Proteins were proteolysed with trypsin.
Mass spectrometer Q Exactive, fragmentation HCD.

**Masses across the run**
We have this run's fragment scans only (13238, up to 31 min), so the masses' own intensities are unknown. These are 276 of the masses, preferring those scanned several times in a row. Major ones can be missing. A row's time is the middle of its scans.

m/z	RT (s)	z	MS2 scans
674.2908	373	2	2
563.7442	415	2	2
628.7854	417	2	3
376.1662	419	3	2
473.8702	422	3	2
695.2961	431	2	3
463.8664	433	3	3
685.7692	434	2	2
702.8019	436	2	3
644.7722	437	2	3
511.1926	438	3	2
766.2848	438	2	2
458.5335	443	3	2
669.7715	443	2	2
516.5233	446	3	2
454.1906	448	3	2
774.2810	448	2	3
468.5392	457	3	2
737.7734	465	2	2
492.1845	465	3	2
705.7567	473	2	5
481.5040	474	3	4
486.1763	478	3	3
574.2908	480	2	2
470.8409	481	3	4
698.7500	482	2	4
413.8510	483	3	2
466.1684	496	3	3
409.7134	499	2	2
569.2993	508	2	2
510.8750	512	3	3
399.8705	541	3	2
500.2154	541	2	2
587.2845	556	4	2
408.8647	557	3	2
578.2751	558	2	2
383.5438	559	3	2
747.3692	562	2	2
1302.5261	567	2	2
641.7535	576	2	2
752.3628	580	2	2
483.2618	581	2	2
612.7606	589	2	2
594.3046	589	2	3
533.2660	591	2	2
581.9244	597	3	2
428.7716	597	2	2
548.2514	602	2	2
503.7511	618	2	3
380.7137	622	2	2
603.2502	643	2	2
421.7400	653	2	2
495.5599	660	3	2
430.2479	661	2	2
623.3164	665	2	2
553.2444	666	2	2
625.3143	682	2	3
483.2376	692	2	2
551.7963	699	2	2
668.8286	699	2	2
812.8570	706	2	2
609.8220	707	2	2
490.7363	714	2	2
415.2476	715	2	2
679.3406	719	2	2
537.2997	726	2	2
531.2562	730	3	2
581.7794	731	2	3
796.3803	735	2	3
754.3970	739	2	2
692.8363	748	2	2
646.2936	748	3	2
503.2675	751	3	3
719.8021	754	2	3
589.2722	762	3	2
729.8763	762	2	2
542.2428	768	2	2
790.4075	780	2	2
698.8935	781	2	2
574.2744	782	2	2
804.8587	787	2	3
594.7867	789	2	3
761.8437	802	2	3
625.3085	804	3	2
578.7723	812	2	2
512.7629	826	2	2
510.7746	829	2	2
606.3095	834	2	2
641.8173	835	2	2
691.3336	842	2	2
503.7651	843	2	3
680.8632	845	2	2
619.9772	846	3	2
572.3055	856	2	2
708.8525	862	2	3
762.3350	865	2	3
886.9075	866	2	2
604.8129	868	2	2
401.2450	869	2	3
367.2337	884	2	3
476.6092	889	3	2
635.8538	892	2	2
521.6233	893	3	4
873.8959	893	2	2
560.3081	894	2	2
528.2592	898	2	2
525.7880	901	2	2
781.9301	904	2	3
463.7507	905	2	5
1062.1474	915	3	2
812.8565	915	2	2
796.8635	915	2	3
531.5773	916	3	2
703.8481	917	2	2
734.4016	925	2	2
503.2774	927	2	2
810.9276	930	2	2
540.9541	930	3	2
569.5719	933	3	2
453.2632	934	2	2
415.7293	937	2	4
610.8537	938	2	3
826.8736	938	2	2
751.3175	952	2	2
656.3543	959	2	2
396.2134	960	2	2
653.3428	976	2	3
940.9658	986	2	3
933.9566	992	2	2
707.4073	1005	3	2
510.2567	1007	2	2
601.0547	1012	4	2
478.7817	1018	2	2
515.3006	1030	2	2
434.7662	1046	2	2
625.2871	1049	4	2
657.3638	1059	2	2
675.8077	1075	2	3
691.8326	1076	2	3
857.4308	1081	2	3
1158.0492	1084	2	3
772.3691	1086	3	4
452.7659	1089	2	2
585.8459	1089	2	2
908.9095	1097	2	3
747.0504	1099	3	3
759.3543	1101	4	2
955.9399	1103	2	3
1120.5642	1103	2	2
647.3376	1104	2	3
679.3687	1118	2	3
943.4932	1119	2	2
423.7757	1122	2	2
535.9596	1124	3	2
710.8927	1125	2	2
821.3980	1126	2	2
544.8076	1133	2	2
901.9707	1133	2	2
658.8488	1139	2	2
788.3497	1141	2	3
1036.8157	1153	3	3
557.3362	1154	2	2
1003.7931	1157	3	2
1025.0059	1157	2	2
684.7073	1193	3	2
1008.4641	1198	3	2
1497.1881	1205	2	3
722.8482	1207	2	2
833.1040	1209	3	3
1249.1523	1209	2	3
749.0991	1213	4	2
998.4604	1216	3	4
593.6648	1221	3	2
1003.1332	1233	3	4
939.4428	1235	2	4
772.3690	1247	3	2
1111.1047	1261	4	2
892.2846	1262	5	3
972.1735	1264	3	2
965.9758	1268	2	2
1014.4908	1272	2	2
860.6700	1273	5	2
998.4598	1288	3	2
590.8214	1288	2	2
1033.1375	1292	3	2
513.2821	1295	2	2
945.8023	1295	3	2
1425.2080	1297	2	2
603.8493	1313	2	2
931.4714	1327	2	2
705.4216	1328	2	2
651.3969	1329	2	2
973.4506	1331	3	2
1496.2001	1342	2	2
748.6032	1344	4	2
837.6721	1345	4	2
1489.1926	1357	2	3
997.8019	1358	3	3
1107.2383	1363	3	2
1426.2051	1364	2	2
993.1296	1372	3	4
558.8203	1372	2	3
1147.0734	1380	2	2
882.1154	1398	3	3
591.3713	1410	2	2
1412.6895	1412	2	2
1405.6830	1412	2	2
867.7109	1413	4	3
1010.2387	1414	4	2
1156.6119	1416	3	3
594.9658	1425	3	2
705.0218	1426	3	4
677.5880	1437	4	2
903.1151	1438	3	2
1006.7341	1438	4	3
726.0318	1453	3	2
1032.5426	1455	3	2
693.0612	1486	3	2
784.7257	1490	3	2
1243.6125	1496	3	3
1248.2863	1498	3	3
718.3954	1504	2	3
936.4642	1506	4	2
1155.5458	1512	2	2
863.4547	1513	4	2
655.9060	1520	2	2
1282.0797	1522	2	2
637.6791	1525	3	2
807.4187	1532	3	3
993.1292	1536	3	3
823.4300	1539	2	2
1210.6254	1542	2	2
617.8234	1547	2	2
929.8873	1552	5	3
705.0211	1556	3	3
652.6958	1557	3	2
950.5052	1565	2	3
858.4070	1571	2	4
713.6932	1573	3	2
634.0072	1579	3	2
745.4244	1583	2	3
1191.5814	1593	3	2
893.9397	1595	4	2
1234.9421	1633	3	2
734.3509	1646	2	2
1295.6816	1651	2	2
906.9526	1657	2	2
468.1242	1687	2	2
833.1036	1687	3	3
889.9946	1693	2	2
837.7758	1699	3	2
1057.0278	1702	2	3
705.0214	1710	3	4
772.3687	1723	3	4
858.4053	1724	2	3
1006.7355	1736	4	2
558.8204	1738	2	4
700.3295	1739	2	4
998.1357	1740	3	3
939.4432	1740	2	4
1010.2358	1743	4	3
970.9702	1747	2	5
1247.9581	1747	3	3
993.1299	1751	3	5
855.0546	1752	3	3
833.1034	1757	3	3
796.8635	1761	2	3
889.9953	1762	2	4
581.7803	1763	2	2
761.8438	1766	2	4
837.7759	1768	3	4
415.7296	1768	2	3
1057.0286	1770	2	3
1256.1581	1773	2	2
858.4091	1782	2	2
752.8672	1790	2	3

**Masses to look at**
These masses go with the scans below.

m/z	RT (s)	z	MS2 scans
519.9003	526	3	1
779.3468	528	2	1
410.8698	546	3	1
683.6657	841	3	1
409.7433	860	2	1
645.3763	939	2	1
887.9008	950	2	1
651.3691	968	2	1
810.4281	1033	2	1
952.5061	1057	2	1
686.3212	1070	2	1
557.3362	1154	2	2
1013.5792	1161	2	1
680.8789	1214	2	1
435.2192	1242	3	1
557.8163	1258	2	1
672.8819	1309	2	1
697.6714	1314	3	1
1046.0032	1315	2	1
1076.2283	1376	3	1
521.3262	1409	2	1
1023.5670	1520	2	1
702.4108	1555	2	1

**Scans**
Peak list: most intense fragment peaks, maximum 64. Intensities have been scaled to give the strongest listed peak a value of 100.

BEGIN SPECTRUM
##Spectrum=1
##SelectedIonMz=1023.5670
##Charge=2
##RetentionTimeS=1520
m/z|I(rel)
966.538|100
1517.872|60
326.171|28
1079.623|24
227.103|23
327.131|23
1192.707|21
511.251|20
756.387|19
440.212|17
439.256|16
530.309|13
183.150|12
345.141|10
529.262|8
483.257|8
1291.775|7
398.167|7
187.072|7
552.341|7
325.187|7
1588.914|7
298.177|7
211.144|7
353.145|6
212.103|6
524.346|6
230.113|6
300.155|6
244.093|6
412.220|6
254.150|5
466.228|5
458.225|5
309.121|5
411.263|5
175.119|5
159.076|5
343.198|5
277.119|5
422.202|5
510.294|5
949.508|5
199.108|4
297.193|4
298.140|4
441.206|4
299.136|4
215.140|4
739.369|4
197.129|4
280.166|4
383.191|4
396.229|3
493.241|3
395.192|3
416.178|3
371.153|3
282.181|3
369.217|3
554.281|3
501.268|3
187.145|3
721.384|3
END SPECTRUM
Marked peaks: {"y1+ +R": 175.119, "y6+": 530.309, "y10+": 966.538, "y11+ +L": 1079.623, "y12+ +L": 1192.707, "y13+ +V": 1291.775, "y15+ +PE": 1517.872, "y16+ +A": 1588.914, "b2+ +DA": 187.072, "b3+ +G": 244.093, "b4+ +T": 345.141, "b5+ +L": 458.225, "b6+ +A": 529.262, "y8-NH3+": 739.369, "b4-H2O+": 327.131, "b5-H2O+": 440.212, "b6-H2O+": 511.251, "b10-H2O+": 949.508, "a2+": 159.076, "a6+": 501.268, "int. LP-CO": 183.150, "int. TL-CO": 187.145, "int. TL-H2O": 197.129, "int. PE-CO": 199.108, "int. LP": 211.144, "int. AGT-H2O": 212.103, "int. TL": 215.140, "int. PE": 227.103, "int. AGT": 230.113, "int. LAP": 282.181, "int. APE": 298.140, "int. PEV": 326.171, "int. AGTL": 343.198, "int. PEVL": 439.256, "int. PEVLL": 552.341}
Shortlist:
1) DAGTLAPEVLLPIPEAGGVAR 0.99

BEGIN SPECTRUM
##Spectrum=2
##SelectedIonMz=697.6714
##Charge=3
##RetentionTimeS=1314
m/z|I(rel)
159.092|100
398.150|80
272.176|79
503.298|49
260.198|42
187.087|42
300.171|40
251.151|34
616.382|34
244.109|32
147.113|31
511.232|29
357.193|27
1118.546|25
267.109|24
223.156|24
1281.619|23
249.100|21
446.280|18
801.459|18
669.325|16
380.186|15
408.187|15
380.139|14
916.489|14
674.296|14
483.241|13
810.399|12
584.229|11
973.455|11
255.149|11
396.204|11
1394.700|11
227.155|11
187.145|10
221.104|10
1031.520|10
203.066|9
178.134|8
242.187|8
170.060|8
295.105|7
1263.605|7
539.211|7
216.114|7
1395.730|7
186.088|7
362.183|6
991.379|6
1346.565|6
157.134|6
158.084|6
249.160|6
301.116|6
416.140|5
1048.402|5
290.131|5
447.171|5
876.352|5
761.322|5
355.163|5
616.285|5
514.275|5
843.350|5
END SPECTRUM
Marked peaks: {"y1+ +K": 147.113, "y2+ +L": 260.198, "y3+ +W": 446.280, "y4+ +G": 503.298, "y5+ +L": 616.382, "y7+ +GQ": 801.459, "y8+ +D": 916.489, "y9+ +D": 1031.520, "y10+ +S": 1118.546, "y11+ +Y": 1281.619, "y12+ +L": 1394.700, "b2+ +LW": 300.171, "b6+": 810.399, "b7+ +Y": 973.455, "b11++": 674.296, "y2-H2O+": 242.187, "y11-H2O+": 1263.605, "a2+": 272.176, "int. GQ": 186.088, "int. SD": 203.066, "int. GW-CO": 216.114, "int. HL-CO": 223.156, "int. GW": 244.109, "int. EH-H2O": 249.100, "int. HL": 251.151, "int. EH": 267.109, "int. DGQ": 301.116, "int. LGW": 357.193, "int. MEH-H2O": 380.139, "int. MEH": 398.150, "int. DDGQ": 416.140, "int. WME": 447.171, "int. MEHL": 511.232, "int. WMEH": 584.229, "immonium W": 159.092}
Shortlist:
1) LWMEHLYSDDGQLGWLK 0.99

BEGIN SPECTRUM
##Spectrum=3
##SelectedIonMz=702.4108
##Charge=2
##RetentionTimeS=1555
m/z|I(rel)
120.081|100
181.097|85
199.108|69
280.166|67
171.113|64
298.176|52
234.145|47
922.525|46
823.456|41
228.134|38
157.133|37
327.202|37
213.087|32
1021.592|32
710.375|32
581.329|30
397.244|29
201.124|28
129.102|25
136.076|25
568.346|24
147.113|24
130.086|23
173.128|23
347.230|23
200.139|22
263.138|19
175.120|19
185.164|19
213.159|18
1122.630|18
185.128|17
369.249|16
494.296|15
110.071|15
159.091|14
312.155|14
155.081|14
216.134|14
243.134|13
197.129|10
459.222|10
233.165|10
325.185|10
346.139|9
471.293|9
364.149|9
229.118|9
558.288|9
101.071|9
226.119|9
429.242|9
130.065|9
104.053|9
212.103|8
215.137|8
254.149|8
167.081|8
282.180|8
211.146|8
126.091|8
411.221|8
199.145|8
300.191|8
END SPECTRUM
Marked peaks: {"y1+ +K": 147.113, "y2+ +S": 234.145, "y3+ +L": 347.230, "y4+ +F": 494.296, "y5+ +S": 581.329, "y6+ +E": 710.375, "y7+ +I": 823.456, "y8+ +V": 922.525, "y9+ +V": 1021.592, "y10+ +T": 1122.630, "b2+ +LA": 185.128, "b3+ +P": 282.180, "y1-H2O+": 129.102, "y1-NH3+": 130.086, "y2-H2O+": 216.134, "a2+": 157.133, "int. PTV-H2O": 280.166, "int. PTV": 298.176, "int. TVV": 300.191, "int. ESF-H2O": 346.139, "int. ESF": 364.149, "int. PTVV": 397.244, "immonium F": 120.081}
Shortlist:
1) LAPTVVIESFLSK 0.99

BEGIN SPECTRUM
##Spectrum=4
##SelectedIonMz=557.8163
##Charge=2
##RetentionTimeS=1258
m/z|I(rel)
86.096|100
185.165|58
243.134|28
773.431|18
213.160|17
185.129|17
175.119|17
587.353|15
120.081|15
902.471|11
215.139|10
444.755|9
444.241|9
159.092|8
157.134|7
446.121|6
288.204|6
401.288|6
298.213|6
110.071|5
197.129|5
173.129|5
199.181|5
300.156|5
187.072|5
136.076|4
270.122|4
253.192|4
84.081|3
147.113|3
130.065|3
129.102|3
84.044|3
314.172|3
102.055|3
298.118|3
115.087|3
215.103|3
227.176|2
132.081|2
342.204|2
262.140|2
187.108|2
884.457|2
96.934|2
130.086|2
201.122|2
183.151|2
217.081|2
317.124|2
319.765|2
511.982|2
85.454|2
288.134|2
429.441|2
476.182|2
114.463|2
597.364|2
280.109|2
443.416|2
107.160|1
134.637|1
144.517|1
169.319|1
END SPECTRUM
Marked peaks: {"y1+ +R": 175.119, "y2+ +I": 288.204, "y3+ +L": 401.288, "y5+ +GE": 587.353, "y6+ +W": 773.431, "y7+ +E": 902.471, "b2+ +VI": 213.160, "b3+ +E": 342.204, "y7-H2O+": 884.457, "a2+": 185.165, "int. GE": 187.072, "int. LI-CO": 199.181, "int. IE-CO": 215.139, "int. LI": 227.176, "int. IE": 243.134, "int. GEL": 300.156, "immonium E-H2O": 84.044, "immonium L/I": 86.096, "immonium E": 102.055, "immonium W": 159.092}
Shortlist:
1) VIEWGELIR 0.99

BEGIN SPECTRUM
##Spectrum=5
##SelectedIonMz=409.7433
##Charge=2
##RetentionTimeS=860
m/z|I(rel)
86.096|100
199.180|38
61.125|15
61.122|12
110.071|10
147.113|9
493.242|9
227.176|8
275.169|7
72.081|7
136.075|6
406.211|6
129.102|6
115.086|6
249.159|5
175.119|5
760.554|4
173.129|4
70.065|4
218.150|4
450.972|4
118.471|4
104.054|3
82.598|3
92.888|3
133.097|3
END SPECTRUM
Marked peaks: {"y1+ +K": 147.113, "y2+ +A": 218.150, "y3+ +G": 275.169, "y4+ +M": 406.211, "y5+ +S": 493.242, "b2+ +LI": 227.176, "y1-H2O+": 129.102, "a2+": 199.180, "immonium V": 72.081, "immonium L/I": 86.096, "immonium M": 104.054}
Shortlist:
1) LIVSMGAK 0.99

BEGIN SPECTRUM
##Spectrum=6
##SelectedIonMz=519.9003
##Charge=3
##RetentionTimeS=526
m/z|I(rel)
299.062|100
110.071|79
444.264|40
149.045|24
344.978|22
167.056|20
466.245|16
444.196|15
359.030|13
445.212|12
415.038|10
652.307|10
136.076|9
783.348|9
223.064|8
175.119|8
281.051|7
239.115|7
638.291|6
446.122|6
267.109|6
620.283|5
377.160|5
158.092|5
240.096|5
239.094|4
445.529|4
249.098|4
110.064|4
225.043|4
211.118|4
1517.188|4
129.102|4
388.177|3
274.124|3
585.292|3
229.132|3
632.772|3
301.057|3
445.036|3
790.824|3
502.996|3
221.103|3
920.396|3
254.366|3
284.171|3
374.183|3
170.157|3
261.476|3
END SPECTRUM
Marked peaks: {"y1+ +R": 175.119, "y4+ +GYA": 466.245, "y6+ +AD": 652.307, "y7+ +M": 783.348, "y8+ +H": 920.396, "b2+ +HE": 267.109, "b6+": 638.291, "b7++ +H": 388.177, "y1-NH3+": 158.092, "y2-NH3+": 229.132, "b2-H2O+": 249.098, "b3-H2O+": 377.160, "b6-H2O+": 620.283, "a2+": 239.115, "immonium H": 110.071, "immonium Y": 136.076}
Shortlist:
1) HEQAATHMADGYAR 0.90

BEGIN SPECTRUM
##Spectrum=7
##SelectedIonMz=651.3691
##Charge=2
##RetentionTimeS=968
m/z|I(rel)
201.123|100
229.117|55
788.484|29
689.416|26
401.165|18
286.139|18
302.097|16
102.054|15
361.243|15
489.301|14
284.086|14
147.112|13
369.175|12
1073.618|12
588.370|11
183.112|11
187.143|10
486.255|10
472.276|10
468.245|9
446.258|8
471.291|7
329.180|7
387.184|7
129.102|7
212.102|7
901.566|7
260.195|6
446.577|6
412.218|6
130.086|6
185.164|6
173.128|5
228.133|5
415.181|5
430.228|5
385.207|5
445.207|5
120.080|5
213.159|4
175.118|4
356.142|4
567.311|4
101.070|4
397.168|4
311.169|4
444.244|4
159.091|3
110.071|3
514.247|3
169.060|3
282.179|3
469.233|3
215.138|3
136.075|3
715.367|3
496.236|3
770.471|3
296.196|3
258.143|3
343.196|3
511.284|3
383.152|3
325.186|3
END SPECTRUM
Marked peaks: {"y1+ +K": 147.112, "y2+ +L": 260.195, "y3+ +T": 361.243, "y4+ +Q": 489.301, "y5+ +V": 588.370, "y6+ +T": 689.416, "y7+ +V": 788.484, "y8+ +I": 901.566, "y10+ +GD": 1073.618, "b2+ +VE": 229.117, "b3+ +G": 286.139, "b4+ +D": 401.165, "b5+ +I": 514.247, "y1-H2O+": 129.102, "y1-NH3+": 130.086, "y4-H2O+": 471.291, "y4-NH3+": 472.276, "y7-H2O+": 770.471, "b4-H2O+": 383.152, "b5-H2O+": 496.236, "a2+": 201.123, "a3+": 258.143, "a5+": 486.255, "int. IV-CO": 185.164, "int. TL-CO": 187.143, "int. IV": 213.159, "int. TL": 215.138, "int. VQ": 228.133, "int. EGD-H2O": 284.086, "int. EGD": 302.097, "int. TVQ-H2O": 311.169, "int. QTL-H2O": 325.186, "int. TVQ": 329.180, "int. QTL": 343.196, "int. GDIV": 385.207, "int. EGDI": 415.181, "int. TVQT": 430.228, "immonium Q": 101.070, "immonium E": 102.054}
Shortlist:
1) VEGDIVTVQTLK 0.99

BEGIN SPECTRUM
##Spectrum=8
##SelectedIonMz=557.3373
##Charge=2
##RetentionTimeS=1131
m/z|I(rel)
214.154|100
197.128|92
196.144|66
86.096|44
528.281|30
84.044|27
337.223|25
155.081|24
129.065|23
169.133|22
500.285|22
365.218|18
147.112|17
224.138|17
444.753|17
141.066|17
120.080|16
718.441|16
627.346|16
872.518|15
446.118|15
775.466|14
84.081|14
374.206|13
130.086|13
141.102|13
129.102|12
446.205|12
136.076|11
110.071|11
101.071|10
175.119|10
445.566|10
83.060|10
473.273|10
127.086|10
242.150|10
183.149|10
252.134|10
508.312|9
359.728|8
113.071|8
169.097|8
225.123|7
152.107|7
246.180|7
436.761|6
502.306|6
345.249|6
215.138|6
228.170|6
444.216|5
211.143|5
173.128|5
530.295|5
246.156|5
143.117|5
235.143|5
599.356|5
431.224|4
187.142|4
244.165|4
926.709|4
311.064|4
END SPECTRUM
Marked peaks: {"y1+ +K": 147.112, "y2+ +V": 246.180, "y3+ +V": 345.249, "y4+ +Y": 508.312, "y6+ +PL": 718.441, "y6++": 359.728, "y7+ +G": 775.466, "y8+ +P": 872.518, "y8++": 436.761, "b2+ +QL": 242.150, "y1-H2O+": 129.102, "y1-NH3+": 130.086, "y2-H2O+": 228.170, "b2-H2O+": 224.138, "b2-NH3+": 225.123, "a1+": 101.071, "a2+": 214.154, "int. PGP": 252.134, "int. LPGP": 365.218, "int. PLY": 374.206, "int. GPLY": 431.224, "int. PLYV": 473.273, "int. PGPLY": 528.281, "int. PGPLYV": 627.346, "immonium Q-NH3": 84.044, "immonium K-NH3": 84.081, "immonium L/I": 86.096, "immonium Y": 136.076}
Shortlist:
1) QLPGPLYVVK 0.99

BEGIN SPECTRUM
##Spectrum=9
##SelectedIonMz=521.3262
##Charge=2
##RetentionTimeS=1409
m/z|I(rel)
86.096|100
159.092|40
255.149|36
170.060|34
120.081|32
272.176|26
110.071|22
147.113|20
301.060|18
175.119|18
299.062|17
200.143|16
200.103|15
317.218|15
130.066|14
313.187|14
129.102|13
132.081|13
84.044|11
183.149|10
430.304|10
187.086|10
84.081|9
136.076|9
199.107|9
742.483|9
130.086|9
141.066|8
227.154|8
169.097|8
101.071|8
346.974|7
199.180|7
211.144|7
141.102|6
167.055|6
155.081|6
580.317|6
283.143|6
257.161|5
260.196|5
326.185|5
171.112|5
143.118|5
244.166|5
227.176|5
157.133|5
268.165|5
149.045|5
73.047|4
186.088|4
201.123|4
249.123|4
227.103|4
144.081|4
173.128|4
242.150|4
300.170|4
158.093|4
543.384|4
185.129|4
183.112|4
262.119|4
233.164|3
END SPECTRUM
Marked peaks: {"y1+ +K": 147.113, "y2+ +L": 260.196, "y3+ +G": 317.218, "y4+ +L": 430.304, "y5+ +I": 543.384, "y7+ +AQ": 742.483, "b2+ +WL": 300.170, "y1-H2O+": 129.102, "y1-NH3+": 130.086, "a2+": 272.176, "int. LAQ": 313.187, "immonium Q-NH3": 84.044, "immonium K-NH3": 84.081, "immonium L/I": 86.096, "immonium Q": 101.071, "immonium W": 159.092}
Shortlist:
1) WLAQILGLK 0.99

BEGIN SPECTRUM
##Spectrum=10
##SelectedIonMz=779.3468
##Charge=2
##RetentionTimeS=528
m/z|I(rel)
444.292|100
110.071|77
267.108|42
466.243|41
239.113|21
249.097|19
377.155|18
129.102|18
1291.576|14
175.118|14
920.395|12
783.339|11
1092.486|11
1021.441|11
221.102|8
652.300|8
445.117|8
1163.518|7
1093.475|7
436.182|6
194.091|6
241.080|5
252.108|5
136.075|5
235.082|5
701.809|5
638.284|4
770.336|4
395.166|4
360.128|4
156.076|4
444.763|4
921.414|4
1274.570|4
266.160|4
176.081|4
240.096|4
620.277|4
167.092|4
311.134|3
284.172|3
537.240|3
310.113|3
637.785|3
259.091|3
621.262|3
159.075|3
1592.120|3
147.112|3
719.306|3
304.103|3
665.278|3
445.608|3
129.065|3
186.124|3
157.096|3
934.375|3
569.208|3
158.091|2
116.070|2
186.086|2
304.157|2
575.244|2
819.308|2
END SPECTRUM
Same neutral mass as scan 6, in a different charge state and at about the same time. Recurring here: that scan's b2+, b6+, y1+, y4+, y6+, y7+ and y8+.
Marked peaks: {"y1+ +R": 175.118, "y4+ +GYA": 466.243, "y6+ +AD": 652.300, "y7+ +M": 783.339, "y8+ +H": 920.395, "y9+ +T": 1021.441, "y10+ +A": 1092.486, "y11+ +A": 1163.518, "y12+ +Q": 1291.576, "b2+ +HE": 267.108, "b3+ +Q": 395.166, "b5+ +AA": 537.240, "b6+ +T": 638.284, "b11++": 575.244, "y1-NH3+": 158.091, "y12-NH3+": 1274.570, "y12-NH3++": 637.785, "y13-H2O++": 701.809, "b2-H2O+": 249.097, "b3-H2O+": 377.155, "b6-H2O+": 620.277, "b6-NH3+": 621.262, "a2+": 239.113, "parent-H2O++": 770.336, "immonium H": 110.071, "immonium Y": 136.075}
Shortlist:
1) HEQAATHMADGYAR 0.99

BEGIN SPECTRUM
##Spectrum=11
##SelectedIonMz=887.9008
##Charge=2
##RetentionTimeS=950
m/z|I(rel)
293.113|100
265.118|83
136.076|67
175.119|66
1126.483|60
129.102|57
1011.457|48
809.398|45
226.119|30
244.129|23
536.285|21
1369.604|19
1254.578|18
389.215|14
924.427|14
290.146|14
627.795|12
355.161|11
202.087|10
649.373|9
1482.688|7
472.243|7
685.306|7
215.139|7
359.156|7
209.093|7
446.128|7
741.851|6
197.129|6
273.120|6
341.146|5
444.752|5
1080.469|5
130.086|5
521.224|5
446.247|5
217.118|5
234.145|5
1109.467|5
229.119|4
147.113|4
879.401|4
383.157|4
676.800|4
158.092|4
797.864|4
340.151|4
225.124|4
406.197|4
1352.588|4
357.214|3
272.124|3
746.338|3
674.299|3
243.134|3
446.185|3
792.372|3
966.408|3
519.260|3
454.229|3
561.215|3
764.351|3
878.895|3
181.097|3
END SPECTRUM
Marked peaks: {"y1+ +R": 175.119, "y2+ +D": 290.146, "y3+ +V": 389.215, "y4+ +F": 536.285, "y5+ +L": 649.373, "y6+ +C[+57.0215]": 809.398, "y7+ +D": 924.427, "y8+ +S": 1011.457, "y9+ +D": 1126.483, "y10+ +K": 1254.578, "y10++": 627.795, "y11+ +D": 1369.604, "y11++": 685.306, "y12+ +I": 1482.688, "y12++": 741.851, "b2+ +YE": 293.113, "b3+ +I": 406.197, "b4+ +D": 521.224, "b6+ +KD": 764.351, "b8+ +SD": 966.408, "y1-NH3+": 158.092, "y2-NH3+": 273.120, "y4-NH3+": 519.260, "y6-NH3+": 792.372, "y9-NH3+": 1109.467, "y11-NH3+": 1352.588, "y11-NH3++": 676.800, "y13-NH3++": 797.864, "b6-H2O+": 746.338, "a2+": 265.118, "parent-H2O++": 878.895, "int. EI-CO": 215.139, "int. EI-H2O": 225.124, "int. ID": 229.119, "int. EI": 243.134, "int. DK": 244.129, "int. IDK": 357.214, "int. DKD": 359.156, "int. IDKD": 472.243, "immonium Y": 136.076, "parent-H2O++ isotope": 879.401}
Shortlist:
1) YEIDKDSDC[+57.0215]LFVDR 0.99

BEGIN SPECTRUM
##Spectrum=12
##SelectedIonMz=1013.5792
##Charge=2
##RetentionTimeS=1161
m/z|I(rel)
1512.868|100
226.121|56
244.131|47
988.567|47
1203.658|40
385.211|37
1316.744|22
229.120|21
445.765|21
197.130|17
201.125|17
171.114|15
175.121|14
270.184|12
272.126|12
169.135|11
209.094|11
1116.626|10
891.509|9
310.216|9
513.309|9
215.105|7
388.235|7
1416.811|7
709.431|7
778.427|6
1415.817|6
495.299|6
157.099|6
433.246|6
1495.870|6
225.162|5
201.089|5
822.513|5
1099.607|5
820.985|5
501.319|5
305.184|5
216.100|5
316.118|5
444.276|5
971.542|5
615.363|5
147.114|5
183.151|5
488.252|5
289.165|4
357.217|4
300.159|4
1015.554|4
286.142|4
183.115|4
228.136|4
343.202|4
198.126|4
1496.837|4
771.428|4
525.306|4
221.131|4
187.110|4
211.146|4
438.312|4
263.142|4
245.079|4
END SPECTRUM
Marked peaks: {"y1+ +R": 175.121, "y2+ +N": 289.165, "y3+ +V": 388.235, "y4+ +I": 501.319, "y5+ +N": 615.363, "y6+ +Y": 778.427, "y7+ +L": 891.509, "y8+ +P": 988.567, "y9+ +Q": 1116.626, "y10+ +S": 1203.658, "y11+ +I": 1316.744, "y12+ +V": 1415.817, "y13+ +P": 1512.868, "y14++ +K": 820.985, "b2+ +LG": 171.114, "b3+ +V": 270.184, "b4+ +D": 385.211, "b5+ +K": 513.309, "b7+ +PV": 709.431, "b8+ +I": 822.513, "y8-NH3+": 971.542, "y9-NH3+": 1099.607, "b5-H2O+": 495.299, "a4+": 357.217, "int. GV": 157.099, "int. PV-CO": 169.135, "int. IS-H2O": 183.115, "int. PL-CO": 183.151, "int. VD-CO": 187.110, "int. PV": 197.130, "int. QP-CO": 198.126, "int. IS": 201.125, "int. PL": 211.146, "int. VD": 215.105, "int. SQ": 216.100, "int. QP": 226.121, "int. NI": 228.136, "int. DK": 244.131, "int. GVD": 272.126, "int. PVI": 310.216, "int. VDK": 343.202, "int. KPVI": 438.312, "int. PLYN": 488.252, "int. PVISQ": 525.306, "y12+ isotope": 1416.811}
Shortlist:
1) LGVDKPVISQPLYNIVNR isolated at M+1 0.99

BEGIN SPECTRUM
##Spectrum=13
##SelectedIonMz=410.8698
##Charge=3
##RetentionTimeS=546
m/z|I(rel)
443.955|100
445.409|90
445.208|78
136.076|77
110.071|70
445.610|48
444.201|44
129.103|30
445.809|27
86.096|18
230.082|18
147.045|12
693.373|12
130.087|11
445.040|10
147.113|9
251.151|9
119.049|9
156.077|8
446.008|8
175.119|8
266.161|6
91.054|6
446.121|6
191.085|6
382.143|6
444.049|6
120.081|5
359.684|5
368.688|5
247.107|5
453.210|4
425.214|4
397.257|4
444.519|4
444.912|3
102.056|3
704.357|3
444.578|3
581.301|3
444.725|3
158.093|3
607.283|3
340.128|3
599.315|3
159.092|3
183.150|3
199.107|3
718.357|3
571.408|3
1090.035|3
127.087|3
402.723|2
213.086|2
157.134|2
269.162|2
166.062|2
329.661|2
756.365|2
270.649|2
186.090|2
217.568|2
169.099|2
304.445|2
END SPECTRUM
Marked peaks: {"y1+ +K": 147.113, "y3+ +LH": 397.257, "y5+ +SD": 599.315, "y6++ +H": 368.688, "b3+ +YM[+15.9949]A": 382.143, "y1-H2O+": 129.103, "y1-NH3+": 130.087, "y2-H2O+": 266.161, "y5-H2O+": 581.301, "y6-H2O+": 718.357, "y6-H2O++": 359.684, "b2-CH4SO+": 247.107, "int. HSD": 340.128, "int. LHSD": 453.210, "immonium L/I": 86.096, "immonium H": 110.071, "immonium Y": 136.076}
Shortlist:
1) YM[+15.9949]ALHSDLHK 0.70

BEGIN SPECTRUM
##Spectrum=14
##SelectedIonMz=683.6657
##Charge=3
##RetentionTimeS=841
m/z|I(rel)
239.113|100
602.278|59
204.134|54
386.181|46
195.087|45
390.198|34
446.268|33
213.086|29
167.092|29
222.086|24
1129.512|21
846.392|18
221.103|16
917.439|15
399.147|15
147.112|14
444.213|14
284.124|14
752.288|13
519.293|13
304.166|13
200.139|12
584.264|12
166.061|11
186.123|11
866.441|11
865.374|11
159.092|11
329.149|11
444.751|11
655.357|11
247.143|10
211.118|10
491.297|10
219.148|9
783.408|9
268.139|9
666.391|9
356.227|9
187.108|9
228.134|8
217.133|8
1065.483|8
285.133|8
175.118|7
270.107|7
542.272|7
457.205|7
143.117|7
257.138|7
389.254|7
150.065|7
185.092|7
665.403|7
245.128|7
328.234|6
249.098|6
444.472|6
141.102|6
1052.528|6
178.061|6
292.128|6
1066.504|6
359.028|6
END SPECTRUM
Marked peaks: {"y1+ +K": 147.112, "y2+ +G": 204.134, "y3++ +E": 167.092, "y4+ +G": 390.198, "y6+ +PD": 602.278, "y8+ +PF": 846.392, "y9+ +A": 917.439, "y11+ +PD": 1129.512, "b2+ +TH": 239.113, "b3+ +F": 386.181, "b5+ +VG": 542.272, "b6+ +I": 655.357, "b7+ +Q": 783.408, "y2-H2O+": 186.123, "y2-NH3+": 187.108, "y6-H2O+": 584.264, "b2-H2O+": 221.103, "a2+": 211.118, "int. PD-CO": 185.092, "int. PD": 213.086, "int. PF-CO": 217.133, "int. FV-CO": 219.148, "int. PF": 245.128, "int. FV": 247.143, "int. HF-CO": 257.138, "int. PDG": 270.107, "int. PDA": 284.124, "int. HF": 285.133, "int. FVG": 304.166, "int. PDGE": 399.147, "int. PFPD": 457.205}
Shortlist:
1) THFVGIQHPDAPFPDGEGK 0.99

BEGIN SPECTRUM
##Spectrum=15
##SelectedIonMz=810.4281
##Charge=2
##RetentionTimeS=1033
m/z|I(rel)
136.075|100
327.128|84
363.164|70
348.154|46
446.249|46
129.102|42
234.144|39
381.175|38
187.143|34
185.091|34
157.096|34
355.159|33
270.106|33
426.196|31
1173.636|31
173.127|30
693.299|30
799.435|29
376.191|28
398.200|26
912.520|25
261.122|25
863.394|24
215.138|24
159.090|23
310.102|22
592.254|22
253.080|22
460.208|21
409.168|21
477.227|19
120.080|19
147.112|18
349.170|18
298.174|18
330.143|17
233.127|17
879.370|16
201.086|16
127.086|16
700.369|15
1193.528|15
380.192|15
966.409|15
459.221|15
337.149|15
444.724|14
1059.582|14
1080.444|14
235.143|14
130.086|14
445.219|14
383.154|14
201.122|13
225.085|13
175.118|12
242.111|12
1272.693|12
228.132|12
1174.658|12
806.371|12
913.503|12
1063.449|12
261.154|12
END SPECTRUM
Marked peaks: {"y1+ +K": 147.112, "y2+ +N": 261.154, "y6+": 700.369, "y7+ +V": 799.435, "y8+ +L": 912.520, "y9+ +F": 1059.582, "y10+ +N": 1173.636, "y11+ +V": 1272.693, "b2+ +SP": 185.091, "b3+ +Y": 348.154, "y1-H2O+": 129.102, "y1-NH3+": 130.086, "b3-H2O+": 330.143, "a2+": 157.096, "int. PDN": 327.128, "immonium F": 120.080, "immonium Y": 136.075}
Shortlist:
1) SPYVNFLVARPDNK 0.99

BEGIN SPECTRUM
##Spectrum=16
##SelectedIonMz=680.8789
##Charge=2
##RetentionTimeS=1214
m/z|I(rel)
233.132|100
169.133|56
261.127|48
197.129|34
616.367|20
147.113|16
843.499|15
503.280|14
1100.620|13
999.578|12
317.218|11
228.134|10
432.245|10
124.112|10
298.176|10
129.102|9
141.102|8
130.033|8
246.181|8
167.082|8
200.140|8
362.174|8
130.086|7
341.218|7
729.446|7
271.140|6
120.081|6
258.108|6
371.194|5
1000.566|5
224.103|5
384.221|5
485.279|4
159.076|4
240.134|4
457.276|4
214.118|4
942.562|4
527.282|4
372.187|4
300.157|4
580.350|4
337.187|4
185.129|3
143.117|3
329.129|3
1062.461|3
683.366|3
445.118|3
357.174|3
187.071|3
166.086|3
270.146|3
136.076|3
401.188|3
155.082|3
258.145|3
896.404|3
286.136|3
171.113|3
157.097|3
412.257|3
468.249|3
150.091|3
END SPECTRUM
Marked peaks: -
Shortlist: unknown

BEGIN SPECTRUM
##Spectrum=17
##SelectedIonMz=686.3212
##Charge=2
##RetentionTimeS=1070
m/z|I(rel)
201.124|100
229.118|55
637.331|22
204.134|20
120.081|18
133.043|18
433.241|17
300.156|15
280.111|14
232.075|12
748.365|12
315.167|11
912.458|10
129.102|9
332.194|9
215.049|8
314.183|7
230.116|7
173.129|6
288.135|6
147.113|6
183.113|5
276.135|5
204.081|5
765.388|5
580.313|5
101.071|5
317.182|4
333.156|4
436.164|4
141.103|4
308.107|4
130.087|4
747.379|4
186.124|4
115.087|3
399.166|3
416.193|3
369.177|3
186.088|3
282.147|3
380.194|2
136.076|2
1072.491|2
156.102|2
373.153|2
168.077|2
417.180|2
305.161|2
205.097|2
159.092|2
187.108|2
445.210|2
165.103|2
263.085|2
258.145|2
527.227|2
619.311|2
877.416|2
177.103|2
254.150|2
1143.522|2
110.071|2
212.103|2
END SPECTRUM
Marked peaks: {"y1+ +K": 147.113, "y2+ +G": 204.134, "y3+ +Q": 332.194, "y4+ +T": 433.241, "y5+ +F": 580.313, "y6+ +G": 637.331, "y7+ +Q": 765.388, "y8+ +F": 912.458, "y9+ +C[+57.0215]": 1072.491, "y10+ +A": 1143.522, "b2+ +DL": 229.118, "b3+ +A": 300.156, "y1-H2O+": 129.102, "y1-NH3+": 130.087, "y2-H2O+": 186.124, "y2-NH3+": 187.108, "y3-H2O+": 314.183, "y3-NH3+": 315.167, "y7-H2O+": 747.379, "y7-NH3+": 748.365, "b3-H2O+": 282.147, "a2+": 201.124, "int. GF-CO": 177.103, "int. QG": 186.088, "int. AC[+57.0215]-CO": 204.081, "int. GF": 205.097, "int. TQ-H2O": 212.103, "int. TQ": 230.116, "int. AC[+57.0215]": 232.075, "int. FQ": 276.135, "int. C[+57.0215]F-CO": 280.111, "int. C[+57.0215]F": 308.107, "int. FQG": 333.156, "int. C[+57.0215]FQ": 436.164, "immonium Q": 101.071, "immonium F": 120.081, "immonium C(cam)": 133.043}
Shortlist:
1) DLAC[+57.0215]FQGFTQGK 0.99

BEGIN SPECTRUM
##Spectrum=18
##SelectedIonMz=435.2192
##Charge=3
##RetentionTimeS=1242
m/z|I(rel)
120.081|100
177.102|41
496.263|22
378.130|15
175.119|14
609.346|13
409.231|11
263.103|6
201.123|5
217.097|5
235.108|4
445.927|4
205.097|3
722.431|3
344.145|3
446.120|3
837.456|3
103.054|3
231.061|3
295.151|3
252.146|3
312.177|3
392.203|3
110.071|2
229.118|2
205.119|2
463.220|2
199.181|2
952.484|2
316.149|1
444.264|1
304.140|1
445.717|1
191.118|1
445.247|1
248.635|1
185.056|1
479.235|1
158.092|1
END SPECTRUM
Marked peaks: {"y1+ +R": 175.119, "y2+ +H": 312.177, "y3+ +P": 409.231, "y3++": 205.119, "y4+ +S": 496.263, "y4++": 248.635, "y5+ +I": 609.346, "y6+ +L": 722.431, "y7+ +D": 837.456, "y8+ +D": 952.484, "b2+ +GF": 205.097, "y1-NH3+": 158.092, "y2-NH3+": 295.151, "y3-NH3+": 392.203, "y4-NH3+": 479.235, "a2+": 177.102, "int. IS": 201.123, "int. DL": 229.118, "int. DD": 231.061, "int. FD-CO": 235.108, "int. FD": 263.103, "int. DDL": 344.145, "int. FDD": 378.130, "immonium H": 110.071, "immonium F": 120.081}
Shortlist:
1) GFFDDLISPHR 0.99

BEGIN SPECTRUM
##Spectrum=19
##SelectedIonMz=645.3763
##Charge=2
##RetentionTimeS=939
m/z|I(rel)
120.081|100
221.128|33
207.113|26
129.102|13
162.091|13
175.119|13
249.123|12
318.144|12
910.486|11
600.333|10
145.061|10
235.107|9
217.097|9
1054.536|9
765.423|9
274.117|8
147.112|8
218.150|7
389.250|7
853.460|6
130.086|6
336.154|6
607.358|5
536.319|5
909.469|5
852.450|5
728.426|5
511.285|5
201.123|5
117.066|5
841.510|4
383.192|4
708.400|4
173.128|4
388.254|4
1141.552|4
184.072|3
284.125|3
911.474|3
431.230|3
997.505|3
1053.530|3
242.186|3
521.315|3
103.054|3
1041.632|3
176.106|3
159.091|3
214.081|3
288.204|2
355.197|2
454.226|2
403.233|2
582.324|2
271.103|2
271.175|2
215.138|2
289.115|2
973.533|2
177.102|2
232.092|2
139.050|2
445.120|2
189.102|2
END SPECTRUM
Marked peaks: {"y1+ +K": 147.112, "y2+ +A": 218.150, "y4+ +AV": 388.254, "y6+ +PD": 600.333, "y7+ +K": 728.426, "y8+ +I": 841.510, "y10+ +SI": 1041.632, "y10++": 521.315, "b2+ +TF": 249.123, "b3+ +S": 336.154, "b9+": 973.533, "y1-H2O+": 129.102, "y1-NH3+": 130.086, "y2-NH3+": 201.123, "y6-H2O+": 582.324, "b3-H2O+": 318.144, "b4-H2O+": 431.230, "a2+": 221.128, "int. FS-CO": 207.113, "int. FS-H2O": 217.097, "int. FS": 235.107, "int. IK": 242.186, "int. PDA": 284.125, "int. PDAV": 383.192, "int. PDAVA": 454.226, "immonium F": 120.081}
Shortlist:
1) TFSIIKPDAVAK 0.99

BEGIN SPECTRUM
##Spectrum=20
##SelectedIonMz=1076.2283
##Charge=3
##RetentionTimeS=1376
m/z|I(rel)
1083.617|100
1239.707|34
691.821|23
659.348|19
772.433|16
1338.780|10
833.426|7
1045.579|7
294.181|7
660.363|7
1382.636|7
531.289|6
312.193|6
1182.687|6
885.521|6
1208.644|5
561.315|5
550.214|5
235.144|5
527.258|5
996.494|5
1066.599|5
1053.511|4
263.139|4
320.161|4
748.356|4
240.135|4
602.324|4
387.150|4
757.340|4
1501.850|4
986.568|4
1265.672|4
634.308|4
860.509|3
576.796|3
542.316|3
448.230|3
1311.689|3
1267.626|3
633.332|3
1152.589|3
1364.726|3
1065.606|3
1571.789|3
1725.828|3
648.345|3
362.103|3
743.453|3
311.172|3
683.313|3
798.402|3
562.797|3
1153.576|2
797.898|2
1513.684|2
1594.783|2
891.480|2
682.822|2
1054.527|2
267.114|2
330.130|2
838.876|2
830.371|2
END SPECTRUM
Marked peaks: {"y5+": 531.289, "y6+ +A": 602.324, "y7+ +G": 659.348, "y8+ +I": 772.433, "y9+ +I": 885.521, "y10+ +T": 986.568, "y11+ +P": 1083.617, "y11++": 542.316, "y12+ +V": 1182.687, "y13+ +G": 1239.707, "y14+ +V": 1338.780, "y15+ +Y": 1501.850, "b9+": 860.509, "b11+ +GQ": 1045.579, "b12+ +Y": 1208.644, "b13+ +G": 1265.672, "b13++": 633.332, "b14+ +V": 1364.726, "b16+ +DD": 1594.783, "b16++": 797.898, "b17+ +M": 1725.828, "y11-H2O+": 1065.606, "y11-NH3+": 1066.599, "int. YV-CO": 235.144, "int. PAA": 240.135, "int. YV": 263.139, "int. PTI-H2O": 294.181, "int. PAAA": 311.172, "int. PTI": 312.193, "int. YGV": 320.161, "int. VDD": 330.130, "int. DDM": 362.103, "int. GVDD": 387.150, "int. PAAAH": 448.230, "int. PAAAHL": 561.315, "b16++ isotope": 798.402}
Shortlist:
1) VLPAAAHLSGQYGVDDMYVGVPTIIGAGGIER 0.99

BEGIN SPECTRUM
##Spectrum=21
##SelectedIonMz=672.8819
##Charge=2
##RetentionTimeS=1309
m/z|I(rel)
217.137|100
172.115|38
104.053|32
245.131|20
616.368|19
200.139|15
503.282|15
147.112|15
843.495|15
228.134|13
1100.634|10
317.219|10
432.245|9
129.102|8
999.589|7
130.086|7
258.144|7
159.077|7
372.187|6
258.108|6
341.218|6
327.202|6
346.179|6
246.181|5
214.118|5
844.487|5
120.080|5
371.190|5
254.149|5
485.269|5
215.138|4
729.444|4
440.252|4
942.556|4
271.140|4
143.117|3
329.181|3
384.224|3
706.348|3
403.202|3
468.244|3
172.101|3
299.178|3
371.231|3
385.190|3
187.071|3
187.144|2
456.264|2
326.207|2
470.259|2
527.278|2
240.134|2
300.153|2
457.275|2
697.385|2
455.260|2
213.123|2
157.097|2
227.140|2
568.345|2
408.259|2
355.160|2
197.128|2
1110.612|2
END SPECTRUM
Marked peaks: -
Shortlist: unidentified

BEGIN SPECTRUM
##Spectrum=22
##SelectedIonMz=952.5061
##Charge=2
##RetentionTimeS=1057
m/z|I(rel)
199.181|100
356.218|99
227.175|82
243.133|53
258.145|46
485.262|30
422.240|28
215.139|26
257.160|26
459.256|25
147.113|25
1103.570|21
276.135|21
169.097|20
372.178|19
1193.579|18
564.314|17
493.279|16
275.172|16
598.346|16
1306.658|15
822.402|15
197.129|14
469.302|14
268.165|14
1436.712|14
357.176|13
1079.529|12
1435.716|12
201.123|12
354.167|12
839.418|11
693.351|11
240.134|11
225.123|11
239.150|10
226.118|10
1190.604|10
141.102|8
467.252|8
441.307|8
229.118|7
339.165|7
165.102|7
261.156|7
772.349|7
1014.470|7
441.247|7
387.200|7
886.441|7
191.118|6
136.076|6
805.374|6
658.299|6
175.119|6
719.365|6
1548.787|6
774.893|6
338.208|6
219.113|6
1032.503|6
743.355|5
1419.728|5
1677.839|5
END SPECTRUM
Marked peaks: -
Shortlist: none found

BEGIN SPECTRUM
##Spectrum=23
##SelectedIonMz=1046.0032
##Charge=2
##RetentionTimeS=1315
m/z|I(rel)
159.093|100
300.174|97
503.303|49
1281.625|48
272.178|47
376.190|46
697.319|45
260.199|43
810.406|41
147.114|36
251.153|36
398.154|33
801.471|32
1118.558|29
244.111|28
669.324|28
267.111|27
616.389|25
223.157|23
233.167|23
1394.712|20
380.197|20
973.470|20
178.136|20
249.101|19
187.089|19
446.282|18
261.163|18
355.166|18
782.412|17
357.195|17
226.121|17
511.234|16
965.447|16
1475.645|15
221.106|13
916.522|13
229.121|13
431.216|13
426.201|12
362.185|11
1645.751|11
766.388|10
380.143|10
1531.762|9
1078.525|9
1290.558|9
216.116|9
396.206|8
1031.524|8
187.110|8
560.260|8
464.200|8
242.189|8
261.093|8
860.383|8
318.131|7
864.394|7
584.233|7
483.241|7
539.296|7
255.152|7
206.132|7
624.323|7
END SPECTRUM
Same neutral mass as scan 2, at another charge and at about the same time. Shared peaks include that scan's y3+, y4+, y5+, y7+, y9+, y10+, y11+ and y12+.
Marked peaks: {"y1+ +K": 147.114, "y2+ +L": 260.199, "y3+ +W": 446.282, "y4+ +G": 503.303, "y5+ +L": 616.389, "y7+ +GQ": 801.471, "y9+ +DD": 1031.524, "y10+ +S": 1118.558, "y11+ +Y": 1281.625, "y12+ +L": 1394.712, "y13+ +H": 1531.762, "y13++": 766.388, "b2+ +LW": 300.174, "b3+ +M": 431.216, "b4+ +E": 560.260, "b5+ +H": 697.319, "b6+ +L": 810.406, "b7+ +Y": 973.470, "b10+ +SDD": 1290.558, "b12+ +GQ": 1475.645, "b14+ +LG": 1645.751, "y2-H2O+": 242.189, "a2+": 272.178, "a5+": 669.324, "a6+": 782.412, "int. GW-CO": 216.116, "int. HL-CO": 223.157, "int. GW": 244.111, "int. EH-H2O": 249.101, "int. HL": 251.153, "int. ME": 261.093, "int. EH": 267.111, "int. WM": 318.131, "int. LGW": 357.195, "int. EHL-H2O": 362.185, "int. MEH-H2O": 380.143, "int. EHL": 380.197, "int. MEH": 398.154, "int. WMEH": 584.233, "immonium W": 159.093}
Shortlist:
1) LWMEHLYSDDGQLGWLK 0.99

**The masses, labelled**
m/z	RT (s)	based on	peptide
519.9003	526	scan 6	HEQAATHMADGYAR
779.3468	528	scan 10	HEQAATHMADGYAR
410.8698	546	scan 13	YM[+15.9949]ALHSDLHK (uncertain)
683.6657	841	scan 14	THFVGIQHPDAPFPDGEGK
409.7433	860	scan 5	LIVSMGAK
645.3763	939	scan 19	TFSIIKPDAVAK
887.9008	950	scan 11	YEIDKDSDC[+57.0215]LFVDR
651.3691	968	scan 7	VEGDIVTVQTLK
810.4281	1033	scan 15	SPYVNFLVARPDNK
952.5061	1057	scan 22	unassigned
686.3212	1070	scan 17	DLAC[+57.0215]FQGFTQGK
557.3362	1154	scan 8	QLPGPLYVVK
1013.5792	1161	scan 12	LGVDKPVISQPLYNIVNR isolated at M+1
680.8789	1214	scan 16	unassigned
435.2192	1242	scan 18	GFFDDLISPHR
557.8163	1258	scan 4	VIEWGELIR
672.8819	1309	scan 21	unassigned
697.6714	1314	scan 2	LWMEHLYSDDGQLGWLK
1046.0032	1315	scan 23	LWMEHLYSDDGQLGWLK
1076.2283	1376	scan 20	VLPAAAHLSGQYGVDDMYVGVPTIIGAGGIER
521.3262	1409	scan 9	WLAQILGLK
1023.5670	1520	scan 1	DAGTLAPEVLLPIPEAGGVAR
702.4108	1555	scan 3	LAPTVVIESFLSK